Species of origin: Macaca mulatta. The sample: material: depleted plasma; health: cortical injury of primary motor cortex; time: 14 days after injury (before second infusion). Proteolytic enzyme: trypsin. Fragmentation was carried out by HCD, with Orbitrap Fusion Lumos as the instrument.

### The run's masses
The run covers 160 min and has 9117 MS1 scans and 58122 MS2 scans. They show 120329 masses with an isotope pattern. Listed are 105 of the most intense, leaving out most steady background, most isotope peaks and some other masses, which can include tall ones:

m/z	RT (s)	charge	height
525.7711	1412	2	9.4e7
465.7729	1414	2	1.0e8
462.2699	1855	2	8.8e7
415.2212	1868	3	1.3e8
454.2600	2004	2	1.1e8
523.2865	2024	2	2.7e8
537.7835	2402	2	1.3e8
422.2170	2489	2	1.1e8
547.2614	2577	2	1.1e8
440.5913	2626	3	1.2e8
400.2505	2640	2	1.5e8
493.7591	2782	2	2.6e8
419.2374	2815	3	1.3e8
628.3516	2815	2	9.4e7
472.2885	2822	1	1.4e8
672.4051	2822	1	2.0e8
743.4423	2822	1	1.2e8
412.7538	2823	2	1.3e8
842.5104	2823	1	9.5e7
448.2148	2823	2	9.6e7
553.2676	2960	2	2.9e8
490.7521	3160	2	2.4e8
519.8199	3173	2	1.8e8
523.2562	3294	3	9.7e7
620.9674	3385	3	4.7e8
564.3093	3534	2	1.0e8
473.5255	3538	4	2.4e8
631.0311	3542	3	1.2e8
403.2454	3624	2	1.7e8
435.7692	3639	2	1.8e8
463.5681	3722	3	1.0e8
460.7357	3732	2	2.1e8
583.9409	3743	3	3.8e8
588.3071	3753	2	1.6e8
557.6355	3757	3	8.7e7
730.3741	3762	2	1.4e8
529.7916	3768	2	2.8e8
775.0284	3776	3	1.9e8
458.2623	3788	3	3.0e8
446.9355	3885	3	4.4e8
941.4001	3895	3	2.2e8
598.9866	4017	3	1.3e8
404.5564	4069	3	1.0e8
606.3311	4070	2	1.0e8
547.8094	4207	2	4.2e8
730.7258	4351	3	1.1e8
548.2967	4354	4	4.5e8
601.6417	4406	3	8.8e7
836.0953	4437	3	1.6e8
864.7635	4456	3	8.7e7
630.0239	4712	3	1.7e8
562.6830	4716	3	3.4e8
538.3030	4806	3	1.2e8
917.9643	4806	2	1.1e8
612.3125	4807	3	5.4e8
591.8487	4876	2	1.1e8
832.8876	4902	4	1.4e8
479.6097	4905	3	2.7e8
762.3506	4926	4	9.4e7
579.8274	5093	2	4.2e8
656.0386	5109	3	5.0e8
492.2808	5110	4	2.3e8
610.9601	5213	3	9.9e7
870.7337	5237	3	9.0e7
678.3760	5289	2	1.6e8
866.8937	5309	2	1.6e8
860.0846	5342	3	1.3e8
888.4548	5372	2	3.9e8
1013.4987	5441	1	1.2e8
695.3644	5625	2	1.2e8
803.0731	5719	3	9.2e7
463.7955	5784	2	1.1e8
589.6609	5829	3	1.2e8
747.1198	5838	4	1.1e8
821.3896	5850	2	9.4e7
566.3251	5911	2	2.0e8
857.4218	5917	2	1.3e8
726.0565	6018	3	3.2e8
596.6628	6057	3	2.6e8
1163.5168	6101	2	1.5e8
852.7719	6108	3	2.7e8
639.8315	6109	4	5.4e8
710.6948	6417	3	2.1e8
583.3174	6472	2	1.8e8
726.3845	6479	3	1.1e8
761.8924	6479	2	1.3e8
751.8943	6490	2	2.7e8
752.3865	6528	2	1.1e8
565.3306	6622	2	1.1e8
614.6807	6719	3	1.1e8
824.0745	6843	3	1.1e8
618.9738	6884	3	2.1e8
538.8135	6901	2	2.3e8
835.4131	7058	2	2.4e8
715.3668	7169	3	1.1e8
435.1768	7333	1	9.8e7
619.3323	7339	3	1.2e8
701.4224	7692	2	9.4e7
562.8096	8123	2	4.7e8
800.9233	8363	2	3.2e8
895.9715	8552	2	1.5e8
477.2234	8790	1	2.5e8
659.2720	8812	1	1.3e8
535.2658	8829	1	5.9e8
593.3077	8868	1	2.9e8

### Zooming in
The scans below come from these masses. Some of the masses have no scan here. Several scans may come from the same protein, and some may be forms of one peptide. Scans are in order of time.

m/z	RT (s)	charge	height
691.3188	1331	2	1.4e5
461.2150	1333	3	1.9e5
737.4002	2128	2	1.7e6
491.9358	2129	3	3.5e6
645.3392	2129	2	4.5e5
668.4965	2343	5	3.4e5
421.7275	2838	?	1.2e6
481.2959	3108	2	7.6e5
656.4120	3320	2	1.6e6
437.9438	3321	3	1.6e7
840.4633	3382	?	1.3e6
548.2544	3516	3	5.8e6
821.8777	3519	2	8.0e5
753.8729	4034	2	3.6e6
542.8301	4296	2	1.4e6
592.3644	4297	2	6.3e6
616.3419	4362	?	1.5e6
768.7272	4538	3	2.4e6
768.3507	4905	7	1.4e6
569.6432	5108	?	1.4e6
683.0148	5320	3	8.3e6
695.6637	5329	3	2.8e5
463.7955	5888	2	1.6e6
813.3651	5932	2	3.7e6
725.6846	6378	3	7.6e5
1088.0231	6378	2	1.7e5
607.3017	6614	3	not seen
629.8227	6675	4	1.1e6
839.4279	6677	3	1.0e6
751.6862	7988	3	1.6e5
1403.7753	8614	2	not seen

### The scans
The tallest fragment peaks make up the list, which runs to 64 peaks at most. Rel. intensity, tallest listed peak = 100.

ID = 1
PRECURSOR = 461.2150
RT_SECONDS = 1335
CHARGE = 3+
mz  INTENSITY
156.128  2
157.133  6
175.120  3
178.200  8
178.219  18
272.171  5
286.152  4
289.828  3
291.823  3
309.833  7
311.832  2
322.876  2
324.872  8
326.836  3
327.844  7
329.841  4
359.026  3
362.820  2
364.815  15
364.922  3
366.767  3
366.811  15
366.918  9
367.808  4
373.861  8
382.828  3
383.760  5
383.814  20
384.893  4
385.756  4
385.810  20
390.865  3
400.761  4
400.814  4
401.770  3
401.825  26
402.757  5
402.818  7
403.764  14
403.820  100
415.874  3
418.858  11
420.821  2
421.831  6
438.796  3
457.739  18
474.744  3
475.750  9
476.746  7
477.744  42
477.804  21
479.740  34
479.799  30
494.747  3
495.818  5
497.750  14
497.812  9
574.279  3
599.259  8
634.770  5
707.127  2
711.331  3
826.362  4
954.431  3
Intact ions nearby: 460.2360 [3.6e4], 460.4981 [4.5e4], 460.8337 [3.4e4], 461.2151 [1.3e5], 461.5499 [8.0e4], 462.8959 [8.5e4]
Putative IDs:
1. LANEQDHC(+57.02)AAPR (confidence 90%)
Peaks accounted for:
175.120	y1
272.171	y2
574.279	y5
711.331	y6
826.362	y7
954.431	y8
599.259	y10^2+
634.770	y11^2+
157.133	a2

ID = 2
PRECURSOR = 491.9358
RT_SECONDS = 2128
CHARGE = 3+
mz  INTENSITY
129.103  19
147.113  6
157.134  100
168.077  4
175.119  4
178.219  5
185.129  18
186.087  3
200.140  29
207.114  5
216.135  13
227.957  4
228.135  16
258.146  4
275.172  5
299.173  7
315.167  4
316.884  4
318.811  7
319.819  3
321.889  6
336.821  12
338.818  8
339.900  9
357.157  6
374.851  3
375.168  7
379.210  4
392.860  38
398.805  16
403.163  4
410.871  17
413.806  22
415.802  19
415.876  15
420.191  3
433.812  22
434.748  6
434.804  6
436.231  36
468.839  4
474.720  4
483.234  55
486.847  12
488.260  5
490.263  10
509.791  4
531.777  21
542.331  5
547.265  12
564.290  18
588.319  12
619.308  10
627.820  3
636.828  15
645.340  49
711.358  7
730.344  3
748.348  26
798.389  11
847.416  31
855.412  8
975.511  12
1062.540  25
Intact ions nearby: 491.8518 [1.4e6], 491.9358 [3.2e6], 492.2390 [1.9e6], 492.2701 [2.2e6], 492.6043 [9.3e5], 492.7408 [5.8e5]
Putative IDs:
1. AINLSKVEESQQK (confidence 99%)
Peaks accounted for:
147.113	y1
275.172	y2
490.263	y4
619.308	y5
748.348	y6
847.416	y7
975.511	y8
488.260	y8^2+
1062.540	y9
531.777	y9^2+
588.319	y10^2+
645.340	y11^2+
185.129	b2
299.173	b3
129.103	y1-18
258.146	y2-17
730.344	y6-18
636.828	y11-17^2+
157.134	a2
200.140	internal IN-28
216.135	internal SK
228.135	internal IN
315.167	internal NLS
Apparently also in the isolation window: QGSFQGGFR [z=2] - y1 175.119, b2 186.087, y3 379.210, b4 420.191, y4 436.231, y5 564.290, y6 711.358, y7 798.389, y8 855.412

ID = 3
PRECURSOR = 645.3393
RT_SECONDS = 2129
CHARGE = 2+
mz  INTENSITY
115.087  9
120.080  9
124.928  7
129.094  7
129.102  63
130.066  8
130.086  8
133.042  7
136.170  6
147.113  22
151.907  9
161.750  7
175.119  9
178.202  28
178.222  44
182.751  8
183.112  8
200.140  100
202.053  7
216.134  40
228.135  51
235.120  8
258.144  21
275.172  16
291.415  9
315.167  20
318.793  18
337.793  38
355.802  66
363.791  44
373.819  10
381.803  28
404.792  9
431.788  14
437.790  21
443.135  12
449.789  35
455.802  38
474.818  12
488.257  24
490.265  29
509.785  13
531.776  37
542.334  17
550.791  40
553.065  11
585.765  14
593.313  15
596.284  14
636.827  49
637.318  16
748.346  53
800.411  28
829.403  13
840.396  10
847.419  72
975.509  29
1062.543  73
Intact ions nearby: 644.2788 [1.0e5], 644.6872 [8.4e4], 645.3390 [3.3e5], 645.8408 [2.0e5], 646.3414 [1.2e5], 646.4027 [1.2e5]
Compared with scan 2, this peptide measures about 184.12 Da lighter. The two peak together, so the shorter may have broken off the longer in the ion source. Recurring here: scan 2's y2, y4, y6, y7, y8, y8^2+, y9 and y9^2+.
Putative IDs:
1. NLSKVEESQQK (confidence 99%)
Peaks accounted for:
147.113	y1
275.172	y2
490.265	y4
748.346	y6
847.419	y7
975.509	y8
488.257	y8^2+
1062.543	y9
531.776	y9^2+
228.135	b2
315.167	b3
542.334	b5
800.411	b7
129.102	y1-18
130.086	y1-17
258.144	y2-17
829.403	y7-18
200.140	a2
636.827	parent-17^2+
216.134	internal SK

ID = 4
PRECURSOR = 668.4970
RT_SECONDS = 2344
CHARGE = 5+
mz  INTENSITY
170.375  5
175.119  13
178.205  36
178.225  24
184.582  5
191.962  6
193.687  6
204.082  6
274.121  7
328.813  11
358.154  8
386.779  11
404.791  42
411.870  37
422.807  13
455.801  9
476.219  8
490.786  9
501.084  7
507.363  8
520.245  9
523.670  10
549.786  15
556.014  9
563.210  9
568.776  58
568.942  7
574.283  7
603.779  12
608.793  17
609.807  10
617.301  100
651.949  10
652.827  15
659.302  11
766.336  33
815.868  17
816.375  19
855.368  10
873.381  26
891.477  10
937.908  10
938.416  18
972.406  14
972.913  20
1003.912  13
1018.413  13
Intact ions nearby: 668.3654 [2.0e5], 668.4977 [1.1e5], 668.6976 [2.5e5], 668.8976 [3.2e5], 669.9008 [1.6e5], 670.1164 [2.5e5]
Putative IDs:
1. GYHLNEEGTRC(+57.02)VDVDEC(+57.02)APPAEPC(+57.02)GRGHR (confidence 90%)
Peaks accounted for:
175.119	y1
520.245	y9^2+
568.776	y10^2+
617.301	y11^2+
411.870	y11^3+
652.827	y12^2+
358.154	b3
766.336	b13^2+
815.868	b14^2+
873.381	b15^2+
937.908	b16^2+
476.219	y8-17^2+
608.793	y11-17^2+
816.375	b14^2+ 13C
938.416	b16^2+ 13C

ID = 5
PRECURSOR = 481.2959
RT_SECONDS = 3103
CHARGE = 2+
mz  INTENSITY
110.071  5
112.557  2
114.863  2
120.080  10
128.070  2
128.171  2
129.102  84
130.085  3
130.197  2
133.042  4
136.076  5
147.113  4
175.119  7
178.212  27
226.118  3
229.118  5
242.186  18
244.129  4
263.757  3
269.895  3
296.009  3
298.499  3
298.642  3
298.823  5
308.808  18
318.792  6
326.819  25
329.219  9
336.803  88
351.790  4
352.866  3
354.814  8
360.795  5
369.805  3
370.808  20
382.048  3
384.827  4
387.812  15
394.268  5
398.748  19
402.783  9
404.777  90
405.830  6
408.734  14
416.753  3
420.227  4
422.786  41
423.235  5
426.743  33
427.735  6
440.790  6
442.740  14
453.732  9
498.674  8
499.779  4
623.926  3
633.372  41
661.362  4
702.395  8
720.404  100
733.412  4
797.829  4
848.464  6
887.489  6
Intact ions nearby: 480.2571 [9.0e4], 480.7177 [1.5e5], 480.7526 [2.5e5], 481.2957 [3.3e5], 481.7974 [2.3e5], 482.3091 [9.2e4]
Putative IDs:
1. LKSPITFR (confidence 75%)
Peaks accounted for:
175.119	y1
423.235	y3
633.372	y5
720.404	y6
242.186	b2
329.219	b3
702.395	y6-18
120.080	Imm-F

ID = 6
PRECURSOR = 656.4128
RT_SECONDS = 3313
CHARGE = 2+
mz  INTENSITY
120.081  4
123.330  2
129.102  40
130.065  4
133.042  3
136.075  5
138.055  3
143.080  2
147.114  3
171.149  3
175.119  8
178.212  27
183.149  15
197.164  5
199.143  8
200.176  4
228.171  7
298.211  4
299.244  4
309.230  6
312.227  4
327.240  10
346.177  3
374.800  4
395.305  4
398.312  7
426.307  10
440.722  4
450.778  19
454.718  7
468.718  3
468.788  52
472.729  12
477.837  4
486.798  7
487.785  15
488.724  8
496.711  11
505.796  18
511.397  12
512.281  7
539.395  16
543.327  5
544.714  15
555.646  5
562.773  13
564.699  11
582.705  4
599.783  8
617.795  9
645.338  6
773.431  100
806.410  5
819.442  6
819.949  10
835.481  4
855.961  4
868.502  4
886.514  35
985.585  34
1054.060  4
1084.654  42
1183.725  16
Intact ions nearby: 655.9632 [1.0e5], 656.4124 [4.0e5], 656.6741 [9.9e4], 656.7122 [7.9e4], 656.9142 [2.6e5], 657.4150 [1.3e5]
Putative IDs:
1. KVVVLPFPREK (confidence 99%)
Peaks accounted for:
147.114	y1
773.431	y6
886.514	y7
985.585	y8
1084.654	y9
1183.725	y10
228.171	b2
327.240	b3
426.307	b4
539.395	b5
129.102	y1-18
512.281	y4-17
868.502	y7-18
309.230	b3-18
200.176	a2
299.244	a3
398.312	a4
511.397	a5
171.149	internal VV-28
199.143	internal VV
298.211	internal VVV
312.227	internal VVL
120.081	Imm-F

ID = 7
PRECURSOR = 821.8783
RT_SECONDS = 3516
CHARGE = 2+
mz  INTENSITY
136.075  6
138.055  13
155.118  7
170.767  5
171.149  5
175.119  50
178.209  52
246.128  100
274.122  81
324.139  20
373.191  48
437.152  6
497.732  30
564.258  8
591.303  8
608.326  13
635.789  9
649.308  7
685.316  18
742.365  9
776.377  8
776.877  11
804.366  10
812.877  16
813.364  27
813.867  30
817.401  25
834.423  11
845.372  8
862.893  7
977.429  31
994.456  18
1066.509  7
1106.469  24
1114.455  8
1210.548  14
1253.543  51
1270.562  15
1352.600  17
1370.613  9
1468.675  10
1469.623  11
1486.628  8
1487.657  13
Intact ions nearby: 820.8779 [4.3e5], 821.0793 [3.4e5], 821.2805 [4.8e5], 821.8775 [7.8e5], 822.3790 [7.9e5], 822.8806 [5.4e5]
Putative IDs:
1. C(+57.02)LVFEC(+57.02)PENYRR (confidence 99%)
Peaks accounted for:
175.119	y1
608.326	y4
834.423	y6
994.456	y7
497.732	y7^2+
1270.562	y9
635.789	y9^2+
685.316	y10^2+
274.122	b2
373.191	b3
649.308	b5
591.303	y4-17
817.401	y6-17
977.429	y7-17
1106.469	y8-17
1253.543	y9-17
1352.600	y10-17
246.128	a2
812.877	parent-18^2+
813.364	parent-17^2+
437.152	internal FEC(+57.02)
136.075	Imm-Y
813.867	parent-17^2+ 13C

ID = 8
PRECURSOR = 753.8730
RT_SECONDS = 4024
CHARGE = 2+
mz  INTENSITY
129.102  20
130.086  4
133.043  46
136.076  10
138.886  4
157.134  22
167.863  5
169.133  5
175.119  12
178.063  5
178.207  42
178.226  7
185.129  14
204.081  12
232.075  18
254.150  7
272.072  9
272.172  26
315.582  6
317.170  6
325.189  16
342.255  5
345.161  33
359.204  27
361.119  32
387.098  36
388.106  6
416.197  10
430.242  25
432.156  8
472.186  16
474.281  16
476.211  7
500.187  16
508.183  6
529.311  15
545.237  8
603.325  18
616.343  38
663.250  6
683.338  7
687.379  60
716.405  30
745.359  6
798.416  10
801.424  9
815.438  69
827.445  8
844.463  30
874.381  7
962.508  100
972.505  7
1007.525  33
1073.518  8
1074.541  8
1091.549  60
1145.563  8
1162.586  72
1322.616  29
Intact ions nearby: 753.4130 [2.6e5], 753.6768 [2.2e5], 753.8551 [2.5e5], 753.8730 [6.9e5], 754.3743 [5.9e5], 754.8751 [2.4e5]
Putative IDs:
1. ALC(+57.02)AEFQASVASPR (confidence 75%)
Peaks accounted for:
175.119	y1
272.172	y2
359.204	y3
430.242	y4
529.311	y5
616.343	y6
687.379	y7
815.438	y8
962.508	y9
1091.549	y10
1162.586	y11
1322.616	y12
185.129	b2
345.161	b3
416.197	b4
545.237	b5
798.416	y8-17
1145.563	y11-17
874.381	b8-17
157.134	a2
745.359	parent-17^2+
204.081	internal C(+57.02)A-28
232.075	internal C(+57.02)A
361.119	internal C(+57.02)AE
476.211	internal AEFQ
508.183	internal C(+57.02)AEF
133.043	Imm-C(cam)

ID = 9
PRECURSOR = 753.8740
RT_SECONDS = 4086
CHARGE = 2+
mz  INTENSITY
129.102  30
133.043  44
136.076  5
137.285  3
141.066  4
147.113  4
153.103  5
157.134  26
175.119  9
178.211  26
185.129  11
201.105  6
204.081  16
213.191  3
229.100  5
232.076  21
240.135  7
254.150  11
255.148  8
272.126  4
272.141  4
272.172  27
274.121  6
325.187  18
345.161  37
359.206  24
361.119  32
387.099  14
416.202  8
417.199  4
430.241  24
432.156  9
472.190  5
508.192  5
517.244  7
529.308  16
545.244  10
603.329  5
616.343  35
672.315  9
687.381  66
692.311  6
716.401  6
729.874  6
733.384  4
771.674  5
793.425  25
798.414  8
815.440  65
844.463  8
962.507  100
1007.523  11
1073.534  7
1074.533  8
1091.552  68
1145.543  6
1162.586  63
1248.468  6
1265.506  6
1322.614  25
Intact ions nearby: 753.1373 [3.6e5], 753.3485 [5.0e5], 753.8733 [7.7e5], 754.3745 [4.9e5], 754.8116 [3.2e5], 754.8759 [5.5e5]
Putative IDs:
1. ALC(+57.02)AEFQASVASPR (confidence 75%)
Peaks accounted for:
175.119	y1
272.172	y2
359.206	y3
430.241	y4
529.308	y5
616.343	y6
687.381	y7
815.440	y8
962.507	y9
1091.552	y10
1162.586	y11
1322.614	y12
185.129	b2
345.161	b3
416.202	b4
545.244	b5
692.311	b6
255.148	y2-17
798.414	y8-17
1073.534	y10-18
1074.533	y10-17
157.134	a2
517.244	a5
204.081	internal C(+57.02)A-28
232.076	internal C(+57.02)A
274.121	internal LC(+57.02)
361.119	internal C(+57.02)AE
508.192	internal C(+57.02)AEF
133.043	Imm-C(cam)

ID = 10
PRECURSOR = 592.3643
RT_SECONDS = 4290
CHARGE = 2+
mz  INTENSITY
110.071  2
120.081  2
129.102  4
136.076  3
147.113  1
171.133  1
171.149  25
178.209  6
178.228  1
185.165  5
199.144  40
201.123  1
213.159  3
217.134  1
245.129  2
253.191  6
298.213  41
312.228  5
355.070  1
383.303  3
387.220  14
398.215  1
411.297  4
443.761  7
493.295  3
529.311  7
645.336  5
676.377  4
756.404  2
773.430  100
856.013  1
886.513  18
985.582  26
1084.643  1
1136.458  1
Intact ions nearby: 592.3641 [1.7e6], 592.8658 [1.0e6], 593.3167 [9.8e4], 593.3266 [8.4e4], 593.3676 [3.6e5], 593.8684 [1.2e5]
Compared with scan 6, the neutral mass is about 128.10 Da lighter. The peaks in common include scan 6's y1, y6, y7, y8 and y9. Moved by the same mass: scan 6's b3 to 199.144 (b2 here), b4 to 298.213 (b3 here), b5 to 411.297 (b4 here).
Putative IDs:
1. VVVLPFPREK (confidence 99%)
Peaks accounted for:
147.113	y1
529.311	y4
676.377	y5
773.430	y6
387.220	y6^2+
886.513	y7
443.761	y7^2+
985.582	y8
493.295	y8^2+
1084.643	y9
199.144	b2
298.213	b3
411.297	b4
129.102	y1-18
756.404	y6-17
171.149	a2
383.303	a4
185.165	internal VL-28
213.159	internal VL
217.134	internal PF-28
245.129	internal PF
312.228	internal VVL
120.081	Imm-F

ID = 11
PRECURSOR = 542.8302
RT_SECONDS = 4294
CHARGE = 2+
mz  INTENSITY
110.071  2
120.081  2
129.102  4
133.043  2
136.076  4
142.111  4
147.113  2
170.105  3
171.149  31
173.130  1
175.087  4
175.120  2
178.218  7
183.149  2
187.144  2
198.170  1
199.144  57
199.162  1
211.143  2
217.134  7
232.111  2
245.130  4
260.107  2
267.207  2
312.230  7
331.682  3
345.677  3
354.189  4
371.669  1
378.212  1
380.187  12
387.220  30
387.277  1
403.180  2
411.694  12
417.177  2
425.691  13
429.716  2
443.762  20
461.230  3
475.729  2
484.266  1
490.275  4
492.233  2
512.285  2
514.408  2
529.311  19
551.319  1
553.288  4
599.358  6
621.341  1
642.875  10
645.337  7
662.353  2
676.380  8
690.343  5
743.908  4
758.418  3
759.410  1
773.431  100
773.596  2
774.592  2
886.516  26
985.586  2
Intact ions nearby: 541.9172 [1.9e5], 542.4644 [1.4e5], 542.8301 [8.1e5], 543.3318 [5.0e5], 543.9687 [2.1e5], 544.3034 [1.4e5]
Compared with scan 10, this peptide measures about 99.07 Da lighter. The two peak together, so the shorter may have broken off the longer in the ion source. Recurring here: scan 10's y1, y4, y5, y6, y6^2+, y7, y7^2+ and y8. Shifted by that mass: that scan's b4 to 312.230 (b3 here).
Putative IDs:
1. VVLPFPREK (confidence 99%)
Peaks accounted for:
147.113	y1
529.311	y4
676.380	y5
773.431	y6
387.220	y6^2+
886.516	y7
443.762	y7^2+
985.586	y8
199.144	b2
312.230	b3
129.102	y1-18
512.285	y4-17
378.212	y6-18^2+
171.149	a2
183.149	internal LP-28
211.143	internal LP
217.134	internal PF-28
245.130	internal PF
120.081	Imm-F

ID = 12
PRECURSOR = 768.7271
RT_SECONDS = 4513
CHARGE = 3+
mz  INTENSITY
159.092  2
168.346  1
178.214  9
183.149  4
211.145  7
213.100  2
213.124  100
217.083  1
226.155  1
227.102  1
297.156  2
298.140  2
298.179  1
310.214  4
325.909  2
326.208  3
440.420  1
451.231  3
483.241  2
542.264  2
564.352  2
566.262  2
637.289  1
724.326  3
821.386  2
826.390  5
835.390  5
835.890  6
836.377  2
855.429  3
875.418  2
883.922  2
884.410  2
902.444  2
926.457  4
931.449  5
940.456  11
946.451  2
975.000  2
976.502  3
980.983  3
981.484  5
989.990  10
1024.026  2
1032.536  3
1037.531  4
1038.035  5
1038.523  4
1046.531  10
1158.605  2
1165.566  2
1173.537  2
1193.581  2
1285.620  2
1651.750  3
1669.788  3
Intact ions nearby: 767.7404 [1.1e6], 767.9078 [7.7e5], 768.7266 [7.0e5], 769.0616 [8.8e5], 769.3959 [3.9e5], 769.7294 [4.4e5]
Putative IDs:
1. EKARTAEC(+57.02)PGPAQDASPLVLPP (confidence 90%)
Peaks accounted for:
213.124	y2
326.208	y3
1024.026	y20^2+
946.451	b8
1669.788	b16
835.390	b16^2+
883.922	b17^2+
940.456	b18^2+
989.990	b19^2+
1046.531	b20^2+
1651.750	b16-18
826.390	b16-18^2+
875.418	b17-17^2+
931.449	b18-18^2+
980.983	b19-18^2+
981.484	b19-17^2+
1037.531	b20-18^2+
1038.035	b20-17^2+
183.149	internal PL-28
211.145	internal PL
297.156	internal PAQ
298.179	internal SPL
310.214	internal PLV
451.231	internal PGPAQ
566.262	internal PGPAQD
835.890	b16^2+ 13C

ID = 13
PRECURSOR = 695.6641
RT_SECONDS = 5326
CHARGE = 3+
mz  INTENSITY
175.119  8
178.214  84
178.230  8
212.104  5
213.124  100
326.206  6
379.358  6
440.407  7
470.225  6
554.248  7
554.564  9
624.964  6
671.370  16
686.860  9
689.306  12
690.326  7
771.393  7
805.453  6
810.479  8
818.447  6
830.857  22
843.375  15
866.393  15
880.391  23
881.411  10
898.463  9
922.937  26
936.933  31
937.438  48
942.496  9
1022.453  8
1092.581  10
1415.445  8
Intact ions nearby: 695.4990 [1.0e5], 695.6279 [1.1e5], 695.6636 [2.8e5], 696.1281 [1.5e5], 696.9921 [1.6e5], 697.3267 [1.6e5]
Putative IDs:
1. ARTAEC(+57.02)PGPAQDASPLVLPP and a calcium ion in place of two protons (+37.947 Da), position not fixed by the fragments (confidence 40%)
Peaks accounted for:
213.124	y2
326.206	y3
689.306	b6
843.375	b8
830.857	b16^2+
880.391	b17^2+
936.933	b18^2+
937.438	b18^2+ 13C

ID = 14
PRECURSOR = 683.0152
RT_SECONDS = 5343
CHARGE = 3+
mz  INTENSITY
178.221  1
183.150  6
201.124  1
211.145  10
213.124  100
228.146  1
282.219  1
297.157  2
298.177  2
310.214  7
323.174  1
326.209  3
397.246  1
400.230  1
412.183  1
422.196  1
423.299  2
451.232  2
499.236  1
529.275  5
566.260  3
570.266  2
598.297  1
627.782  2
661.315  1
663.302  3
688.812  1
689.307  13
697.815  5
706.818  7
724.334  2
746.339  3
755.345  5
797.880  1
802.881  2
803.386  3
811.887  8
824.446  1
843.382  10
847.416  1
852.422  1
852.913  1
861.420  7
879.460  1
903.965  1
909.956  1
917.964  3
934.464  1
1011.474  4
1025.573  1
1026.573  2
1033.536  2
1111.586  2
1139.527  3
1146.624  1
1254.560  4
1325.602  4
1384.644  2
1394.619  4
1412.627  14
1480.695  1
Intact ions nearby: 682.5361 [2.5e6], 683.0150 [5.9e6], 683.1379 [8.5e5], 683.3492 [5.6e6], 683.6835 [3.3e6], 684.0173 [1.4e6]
Compared with scan 12, the neutral mass is about 257.14 Da lighter. The peaks in common include that scan's y2 and y3. Shifted by that mass, divided by the ion's charge: scan 12's b8 to 689.307 (b6 here), b16 to 1412.627 (b14 here), b16^2+ to 706.818 (b14^2+ here), b17^2+ to 755.345 (b15^2+ here), b18^2+ to 811.887 (b16^2+ here).
Putative IDs:
1. ARTAEC(+57.02)PGPAQDASPLVLPP (confidence 99%)
Peaks accounted for:
213.124	y2
326.209	y3
228.146	b2
400.230	b4
529.275	b5
689.307	b6
843.382	b8
422.196	b8^2+
1011.474	b10
1139.527	b11
570.266	b11^2+
1254.560	b12
627.782	b12^2+
1325.602	b13
663.302	b13^2+
1412.627	b14
706.818	b14^2+
755.345	b15^2+
811.887	b16^2+
861.420	b17^2+
917.964	b18^2+
1394.619	b14-18
697.815	b14-18^2+
746.339	b15-18^2+
802.881	b16-18^2+
852.422	b17-18^2+
852.913	b17-17^2+
661.315	a6
183.150	internal PL-28
211.145	internal PL
297.157	internal PAQ
298.177	internal SPL
310.214	internal PLV
323.174	internal PGPA
397.246	internal SPLV
412.183	internal PAQD
423.299	internal PLVL
451.232	internal PGPAQ
566.260	internal PGPAQD
803.386	b16-18^2+ 13C

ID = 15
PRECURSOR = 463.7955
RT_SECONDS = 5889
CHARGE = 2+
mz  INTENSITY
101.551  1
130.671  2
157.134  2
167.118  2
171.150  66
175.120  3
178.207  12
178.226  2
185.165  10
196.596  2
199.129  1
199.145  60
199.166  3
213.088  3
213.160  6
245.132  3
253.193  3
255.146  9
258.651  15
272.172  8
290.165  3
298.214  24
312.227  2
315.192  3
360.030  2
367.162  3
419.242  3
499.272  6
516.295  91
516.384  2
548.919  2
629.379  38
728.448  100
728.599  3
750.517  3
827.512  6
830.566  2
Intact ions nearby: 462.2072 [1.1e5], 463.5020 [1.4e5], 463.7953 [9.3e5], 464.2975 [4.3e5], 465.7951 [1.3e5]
Against scan 10, the neutral mass is about 257.14 Da lighter. Shared peaks include that scan's b2 and b3. Moved by the same mass, divided by the ion's charge: scan 10's y4 to 272.172 (y2 here), y5 to 419.242 (y3 here), y6 to 516.295 (y4 here), y6^2+ to 258.651 (y4^2+ here), y7 to 629.379 (y5 here).
Putative IDs:
1. VVVLPFPR (confidence 99%)
Peaks accounted for:
175.120	y1
272.172	y2
419.242	y3
516.295	y4
258.651	y4^2+
629.379	y5
315.192	y5^2+
728.448	y6
827.512	y7
199.145	b2
298.214	b3
255.146	y2-17
499.272	y4-17
171.150	a2
185.165	internal VL-28
213.160	internal VL
245.132	internal PF
312.227	internal VVL

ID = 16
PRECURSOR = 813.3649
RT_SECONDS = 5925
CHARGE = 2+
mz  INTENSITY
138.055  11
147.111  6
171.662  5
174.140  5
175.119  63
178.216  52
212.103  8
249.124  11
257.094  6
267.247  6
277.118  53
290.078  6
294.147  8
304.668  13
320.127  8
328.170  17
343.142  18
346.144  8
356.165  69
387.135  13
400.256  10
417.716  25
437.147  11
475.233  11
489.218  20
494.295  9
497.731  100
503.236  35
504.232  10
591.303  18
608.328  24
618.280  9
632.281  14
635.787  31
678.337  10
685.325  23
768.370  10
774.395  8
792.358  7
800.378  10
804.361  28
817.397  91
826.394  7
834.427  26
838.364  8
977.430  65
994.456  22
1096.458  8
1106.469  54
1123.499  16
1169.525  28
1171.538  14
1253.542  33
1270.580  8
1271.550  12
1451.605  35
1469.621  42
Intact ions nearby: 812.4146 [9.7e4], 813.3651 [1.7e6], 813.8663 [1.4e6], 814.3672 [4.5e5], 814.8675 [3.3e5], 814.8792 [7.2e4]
Compared with scan 7, this peptide measures about 17.03 Da lighter. Recurring here: scan 7's y1, y4, y6, y7, y7^2+, y9, y9^2+ and y10^2+. Shifted by that mass: that scan's b2 to 257.094, b3 to 356.165, b5 to 632.281.
Putative IDs:
1. C(+39.99)LVFEC(+57.02)PENYRR (confidence 75%)
Peaks accounted for:
175.119	y1
608.328	y4
834.427	y6
417.716	y6^2+
994.456	y7
497.731	y7^2+
1123.499	y8
1270.580	y9
635.787	y9^2+
685.325	y10^2+
257.094	b2
356.165	b3
503.236	b4
632.281	b5
1451.605	b11
591.303	y4-17
817.397	y6-17
977.430	y7-17
489.218	y7-17^2+
1106.469	y8-17
1253.542	y9-17
328.170	a3
804.361	parent-18^2+
249.124	internal FE-28
277.118	internal FE
387.135	internal EC(+57.02)P
437.147	internal FEC(+57.02)

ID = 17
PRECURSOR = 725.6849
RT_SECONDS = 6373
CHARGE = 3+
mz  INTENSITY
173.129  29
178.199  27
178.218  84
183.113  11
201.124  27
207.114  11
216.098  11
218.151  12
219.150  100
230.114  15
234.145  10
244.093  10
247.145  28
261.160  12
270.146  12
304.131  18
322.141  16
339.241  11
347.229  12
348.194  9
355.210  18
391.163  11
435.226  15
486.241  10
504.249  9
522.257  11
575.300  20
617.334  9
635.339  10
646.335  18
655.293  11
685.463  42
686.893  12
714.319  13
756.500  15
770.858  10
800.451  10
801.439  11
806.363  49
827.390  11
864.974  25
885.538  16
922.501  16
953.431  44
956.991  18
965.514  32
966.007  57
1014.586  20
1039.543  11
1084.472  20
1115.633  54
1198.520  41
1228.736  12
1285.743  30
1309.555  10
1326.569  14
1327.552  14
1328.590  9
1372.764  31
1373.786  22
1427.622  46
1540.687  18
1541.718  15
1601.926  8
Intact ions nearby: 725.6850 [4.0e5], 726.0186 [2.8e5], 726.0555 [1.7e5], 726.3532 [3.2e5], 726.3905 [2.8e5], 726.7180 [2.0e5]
Putative IDs:
1. LSSSFIITQNMFC(+57.02)AGYHAK (confidence 99%)
Peaks accounted for:
218.151	y2
355.210	y3
575.300	y5
646.335	y6
806.363	y7
953.431	y8
1084.472	y9
1198.520	y10
1326.569	y11
1427.622	y12
714.319	y12^2+
1540.687	y13
770.858	y13^2+
827.390	y14^2+
201.124	b2
522.257	b5
635.339	b6
1309.555	y11-17
183.113	b2-18
270.146	b3-18
504.249	b5-18
617.334	b6-18
173.129	a2
304.131	internal SSF-18
322.141	internal SSF
348.194	internal SFI
435.226	internal SSFI
Apparently also in the isolation window: VFSNGADLSGITEEAPLKLSK [z=3] - y2 234.145, b2 247.145, y3 347.229, y6 685.463, y7 756.500, y8 885.538, y9 1014.586, y10 1115.633, y12 1285.743, y13 1372.764

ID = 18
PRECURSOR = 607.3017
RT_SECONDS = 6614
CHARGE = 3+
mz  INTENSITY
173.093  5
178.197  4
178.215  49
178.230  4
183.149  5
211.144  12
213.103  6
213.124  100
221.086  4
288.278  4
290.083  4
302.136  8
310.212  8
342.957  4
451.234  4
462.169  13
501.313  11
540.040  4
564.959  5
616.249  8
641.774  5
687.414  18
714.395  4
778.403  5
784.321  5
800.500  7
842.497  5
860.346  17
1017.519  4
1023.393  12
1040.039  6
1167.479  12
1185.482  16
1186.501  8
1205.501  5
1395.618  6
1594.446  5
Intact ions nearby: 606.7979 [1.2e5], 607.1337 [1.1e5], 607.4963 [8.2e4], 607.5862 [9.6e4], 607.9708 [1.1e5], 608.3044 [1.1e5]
Against scan 14, this peptide measures about 227.14 Da lighter. Recurring here: that scan's y2. Shifted by that mass: that scan's b4 to 173.093 (b2 here), b5 to 302.136 (b3 here), b6 to 462.169 (b4 here), b8 to 616.249 (b6 here), b10 to 784.321 (b8 here).
Putative IDs:
1. TAEC(+57.02)PGPAQDASPLVLPP (confidence 90%)
Peaks accounted for:
213.124	y2
173.093	b2
302.136	b3
462.169	b4
616.249	b6
784.321	b8
1185.482	b12
1395.618	b14
1167.479	b12-18
183.149	internal PL-28
211.144	internal PL
290.083	internal EC(+57.02)
310.212	internal PLV
451.234	internal PGPAQ

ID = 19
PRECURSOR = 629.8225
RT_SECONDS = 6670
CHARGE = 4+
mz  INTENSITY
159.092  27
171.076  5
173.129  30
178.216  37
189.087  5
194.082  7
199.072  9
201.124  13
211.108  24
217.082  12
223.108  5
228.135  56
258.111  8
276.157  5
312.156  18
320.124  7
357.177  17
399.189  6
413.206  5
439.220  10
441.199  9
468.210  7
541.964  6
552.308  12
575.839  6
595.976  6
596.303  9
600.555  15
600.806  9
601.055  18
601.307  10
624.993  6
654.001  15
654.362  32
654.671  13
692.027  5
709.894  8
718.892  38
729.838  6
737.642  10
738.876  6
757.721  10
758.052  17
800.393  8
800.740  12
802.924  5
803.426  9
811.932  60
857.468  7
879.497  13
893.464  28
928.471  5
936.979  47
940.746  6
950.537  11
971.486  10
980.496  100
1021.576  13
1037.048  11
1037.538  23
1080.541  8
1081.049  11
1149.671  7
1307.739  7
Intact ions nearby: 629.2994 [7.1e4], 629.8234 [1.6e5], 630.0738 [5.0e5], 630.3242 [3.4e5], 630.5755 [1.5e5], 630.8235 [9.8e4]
Putative IDs:
1. VQESLSSYWESAKAAAQKLYEK (confidence 99%)
Peaks accounted for:
276.157	y2
439.220	y3
552.308	y4
879.497	y7
950.537	y8
1021.576	y9
1149.671	y10
1307.739	y12
718.892	y13^2+
811.932	y14^2+
893.464	y15^2+
595.976	y15^3+
936.979	y16^2+
624.993	y16^3+
980.496	y17^2+
654.001	y17^3+
1037.048	y18^2+
228.135	b2
357.177	b3
709.894	y13-18^2+
802.924	y14-18^2+
803.426	y14-17^2+
928.471	y16-17^2+
971.486	y17-18^2+
211.108	b2-17
173.129	internal SL-28
189.087	internal ES-28
199.072	internal ES-18
201.124	internal SL
217.082	internal ES
258.111	internal QE
159.092	Imm-W

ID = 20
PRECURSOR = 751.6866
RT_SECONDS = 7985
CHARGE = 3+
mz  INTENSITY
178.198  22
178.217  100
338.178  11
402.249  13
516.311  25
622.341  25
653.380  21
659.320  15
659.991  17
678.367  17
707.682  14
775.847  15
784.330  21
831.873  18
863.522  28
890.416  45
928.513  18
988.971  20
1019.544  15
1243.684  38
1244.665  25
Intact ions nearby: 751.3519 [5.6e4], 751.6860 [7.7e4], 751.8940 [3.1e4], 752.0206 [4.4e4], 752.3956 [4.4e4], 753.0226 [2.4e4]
Putative IDs: unknown

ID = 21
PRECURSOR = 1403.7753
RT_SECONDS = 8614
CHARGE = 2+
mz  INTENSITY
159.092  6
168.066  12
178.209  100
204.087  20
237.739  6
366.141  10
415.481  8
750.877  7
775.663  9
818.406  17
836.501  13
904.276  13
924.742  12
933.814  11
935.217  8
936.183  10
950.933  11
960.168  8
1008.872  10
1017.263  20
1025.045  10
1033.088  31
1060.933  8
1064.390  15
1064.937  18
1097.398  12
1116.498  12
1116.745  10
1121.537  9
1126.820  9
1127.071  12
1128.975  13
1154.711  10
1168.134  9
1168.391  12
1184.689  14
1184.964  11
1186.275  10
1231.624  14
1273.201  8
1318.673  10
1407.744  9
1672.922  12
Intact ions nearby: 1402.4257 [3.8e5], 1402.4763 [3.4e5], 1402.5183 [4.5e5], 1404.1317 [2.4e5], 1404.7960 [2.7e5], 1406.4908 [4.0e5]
Putative IDs: unidentified

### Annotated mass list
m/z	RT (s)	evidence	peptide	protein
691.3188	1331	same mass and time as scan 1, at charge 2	LANEQDHC(+57.02)AAPR	FBLN1
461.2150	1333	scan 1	LANEQDHC(+57.02)AAPR	FBLN1
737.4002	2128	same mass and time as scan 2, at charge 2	AINLSKVEESQQK	Cystatin fetuin-B-type domain-containing protein (G7MJ29)
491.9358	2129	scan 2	AINLSKVEESQQK	Cystatin fetuin-B-type domain-containing protein (G7MJ29)
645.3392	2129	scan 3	NLSKVEESQQK	Cystatin fetuin-B-type domain-containing protein (G7MJ29)
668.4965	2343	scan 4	GYHLNEEGTRC(+57.02)VDVDEC(+57.02)APPAEPC(+57.02)GRGHR	FBLN1
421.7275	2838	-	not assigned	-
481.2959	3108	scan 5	LKSPITFR (uncertain)	F10, if the peptide is right
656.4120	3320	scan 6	KVVVLPFPREK	Cystatin fetuin-B-type domain-containing protein (G7MJ29)
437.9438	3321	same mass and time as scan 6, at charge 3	KVVVLPFPREK	Cystatin fetuin-B-type domain-containing protein (G7MJ29)
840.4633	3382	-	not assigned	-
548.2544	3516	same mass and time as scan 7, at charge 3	C(+57.02)LVFEC(+57.02)PENYRR	FBLN1
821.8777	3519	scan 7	C(+57.02)LVFEC(+57.02)PENYRR	FBLN1
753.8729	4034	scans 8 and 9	ALC(+57.02)AEFQASVASPR (uncertain)	-
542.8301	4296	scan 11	VVLPFPREK	Cystatin fetuin-B-type domain-containing protein (G7MJ29)
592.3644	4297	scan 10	VVVLPFPREK	Cystatin fetuin-B-type domain-containing protein (G7MJ29)
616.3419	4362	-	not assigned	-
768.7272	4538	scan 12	EKARTAEC(+57.02)PGPAQDASPLVLPP	Cystatin fetuin-B-type domain-containing protein (G7MJ29)
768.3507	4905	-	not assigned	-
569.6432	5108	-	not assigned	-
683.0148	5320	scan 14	ARTAEC(+57.02)PGPAQDASPLVLPP	Cystatin fetuin-B-type domain-containing protein (G7MJ29)
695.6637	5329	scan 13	ARTAEC(+57.02)PGPAQDASPLVLPP + a calcium ion in place of two protons (+37.947 Da) (site open) (only a guess)	Cystatin fetuin-B-type domain-containing protein (G7MJ29), if the peptide is right
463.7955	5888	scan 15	VVVLPFPR	Cystatin fetuin-B-type domain-containing protein (G7MJ29)
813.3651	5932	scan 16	C(+39.99)LVFEC(+57.02)PENYRR (uncertain)	FBLN1, if the peptide is right
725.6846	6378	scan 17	LSSSFIITQNMFC(+57.02)AGYHAK	F10
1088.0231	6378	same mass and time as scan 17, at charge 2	LSSSFIITQNMFC(+57.02)AGYHAK	F10
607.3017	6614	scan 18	TAEC(+57.02)PGPAQDASPLVLPP	Cystatin fetuin-B-type domain-containing protein (G7MJ29)
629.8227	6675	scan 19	VQESLSSYWESAKAAAQKLYEK	APOC2
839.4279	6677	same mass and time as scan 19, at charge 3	VQESLSSYWESAKAAAQKLYEK	APOC2
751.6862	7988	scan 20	not assigned	-
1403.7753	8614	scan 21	not assigned	-

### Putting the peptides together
- Scans 1, 4 and 7: 3 peptides of Fibulin-1 (FBLN1, F6PLV7). These scans cover residues 84-95, 344-372 and 551-562 of its 703 residues. Scan 16 may belong here too.
- Scans 2, 3, 6, 10, 11, 12, 14, 15 and 18: 9 peptides of Cystatin fetuin-B-type domain-containing protein (EGK_11810, G7MJ29). These scans cover residues 275-287 and 352-382 of its 382 residues. Scan 13 may belong here too.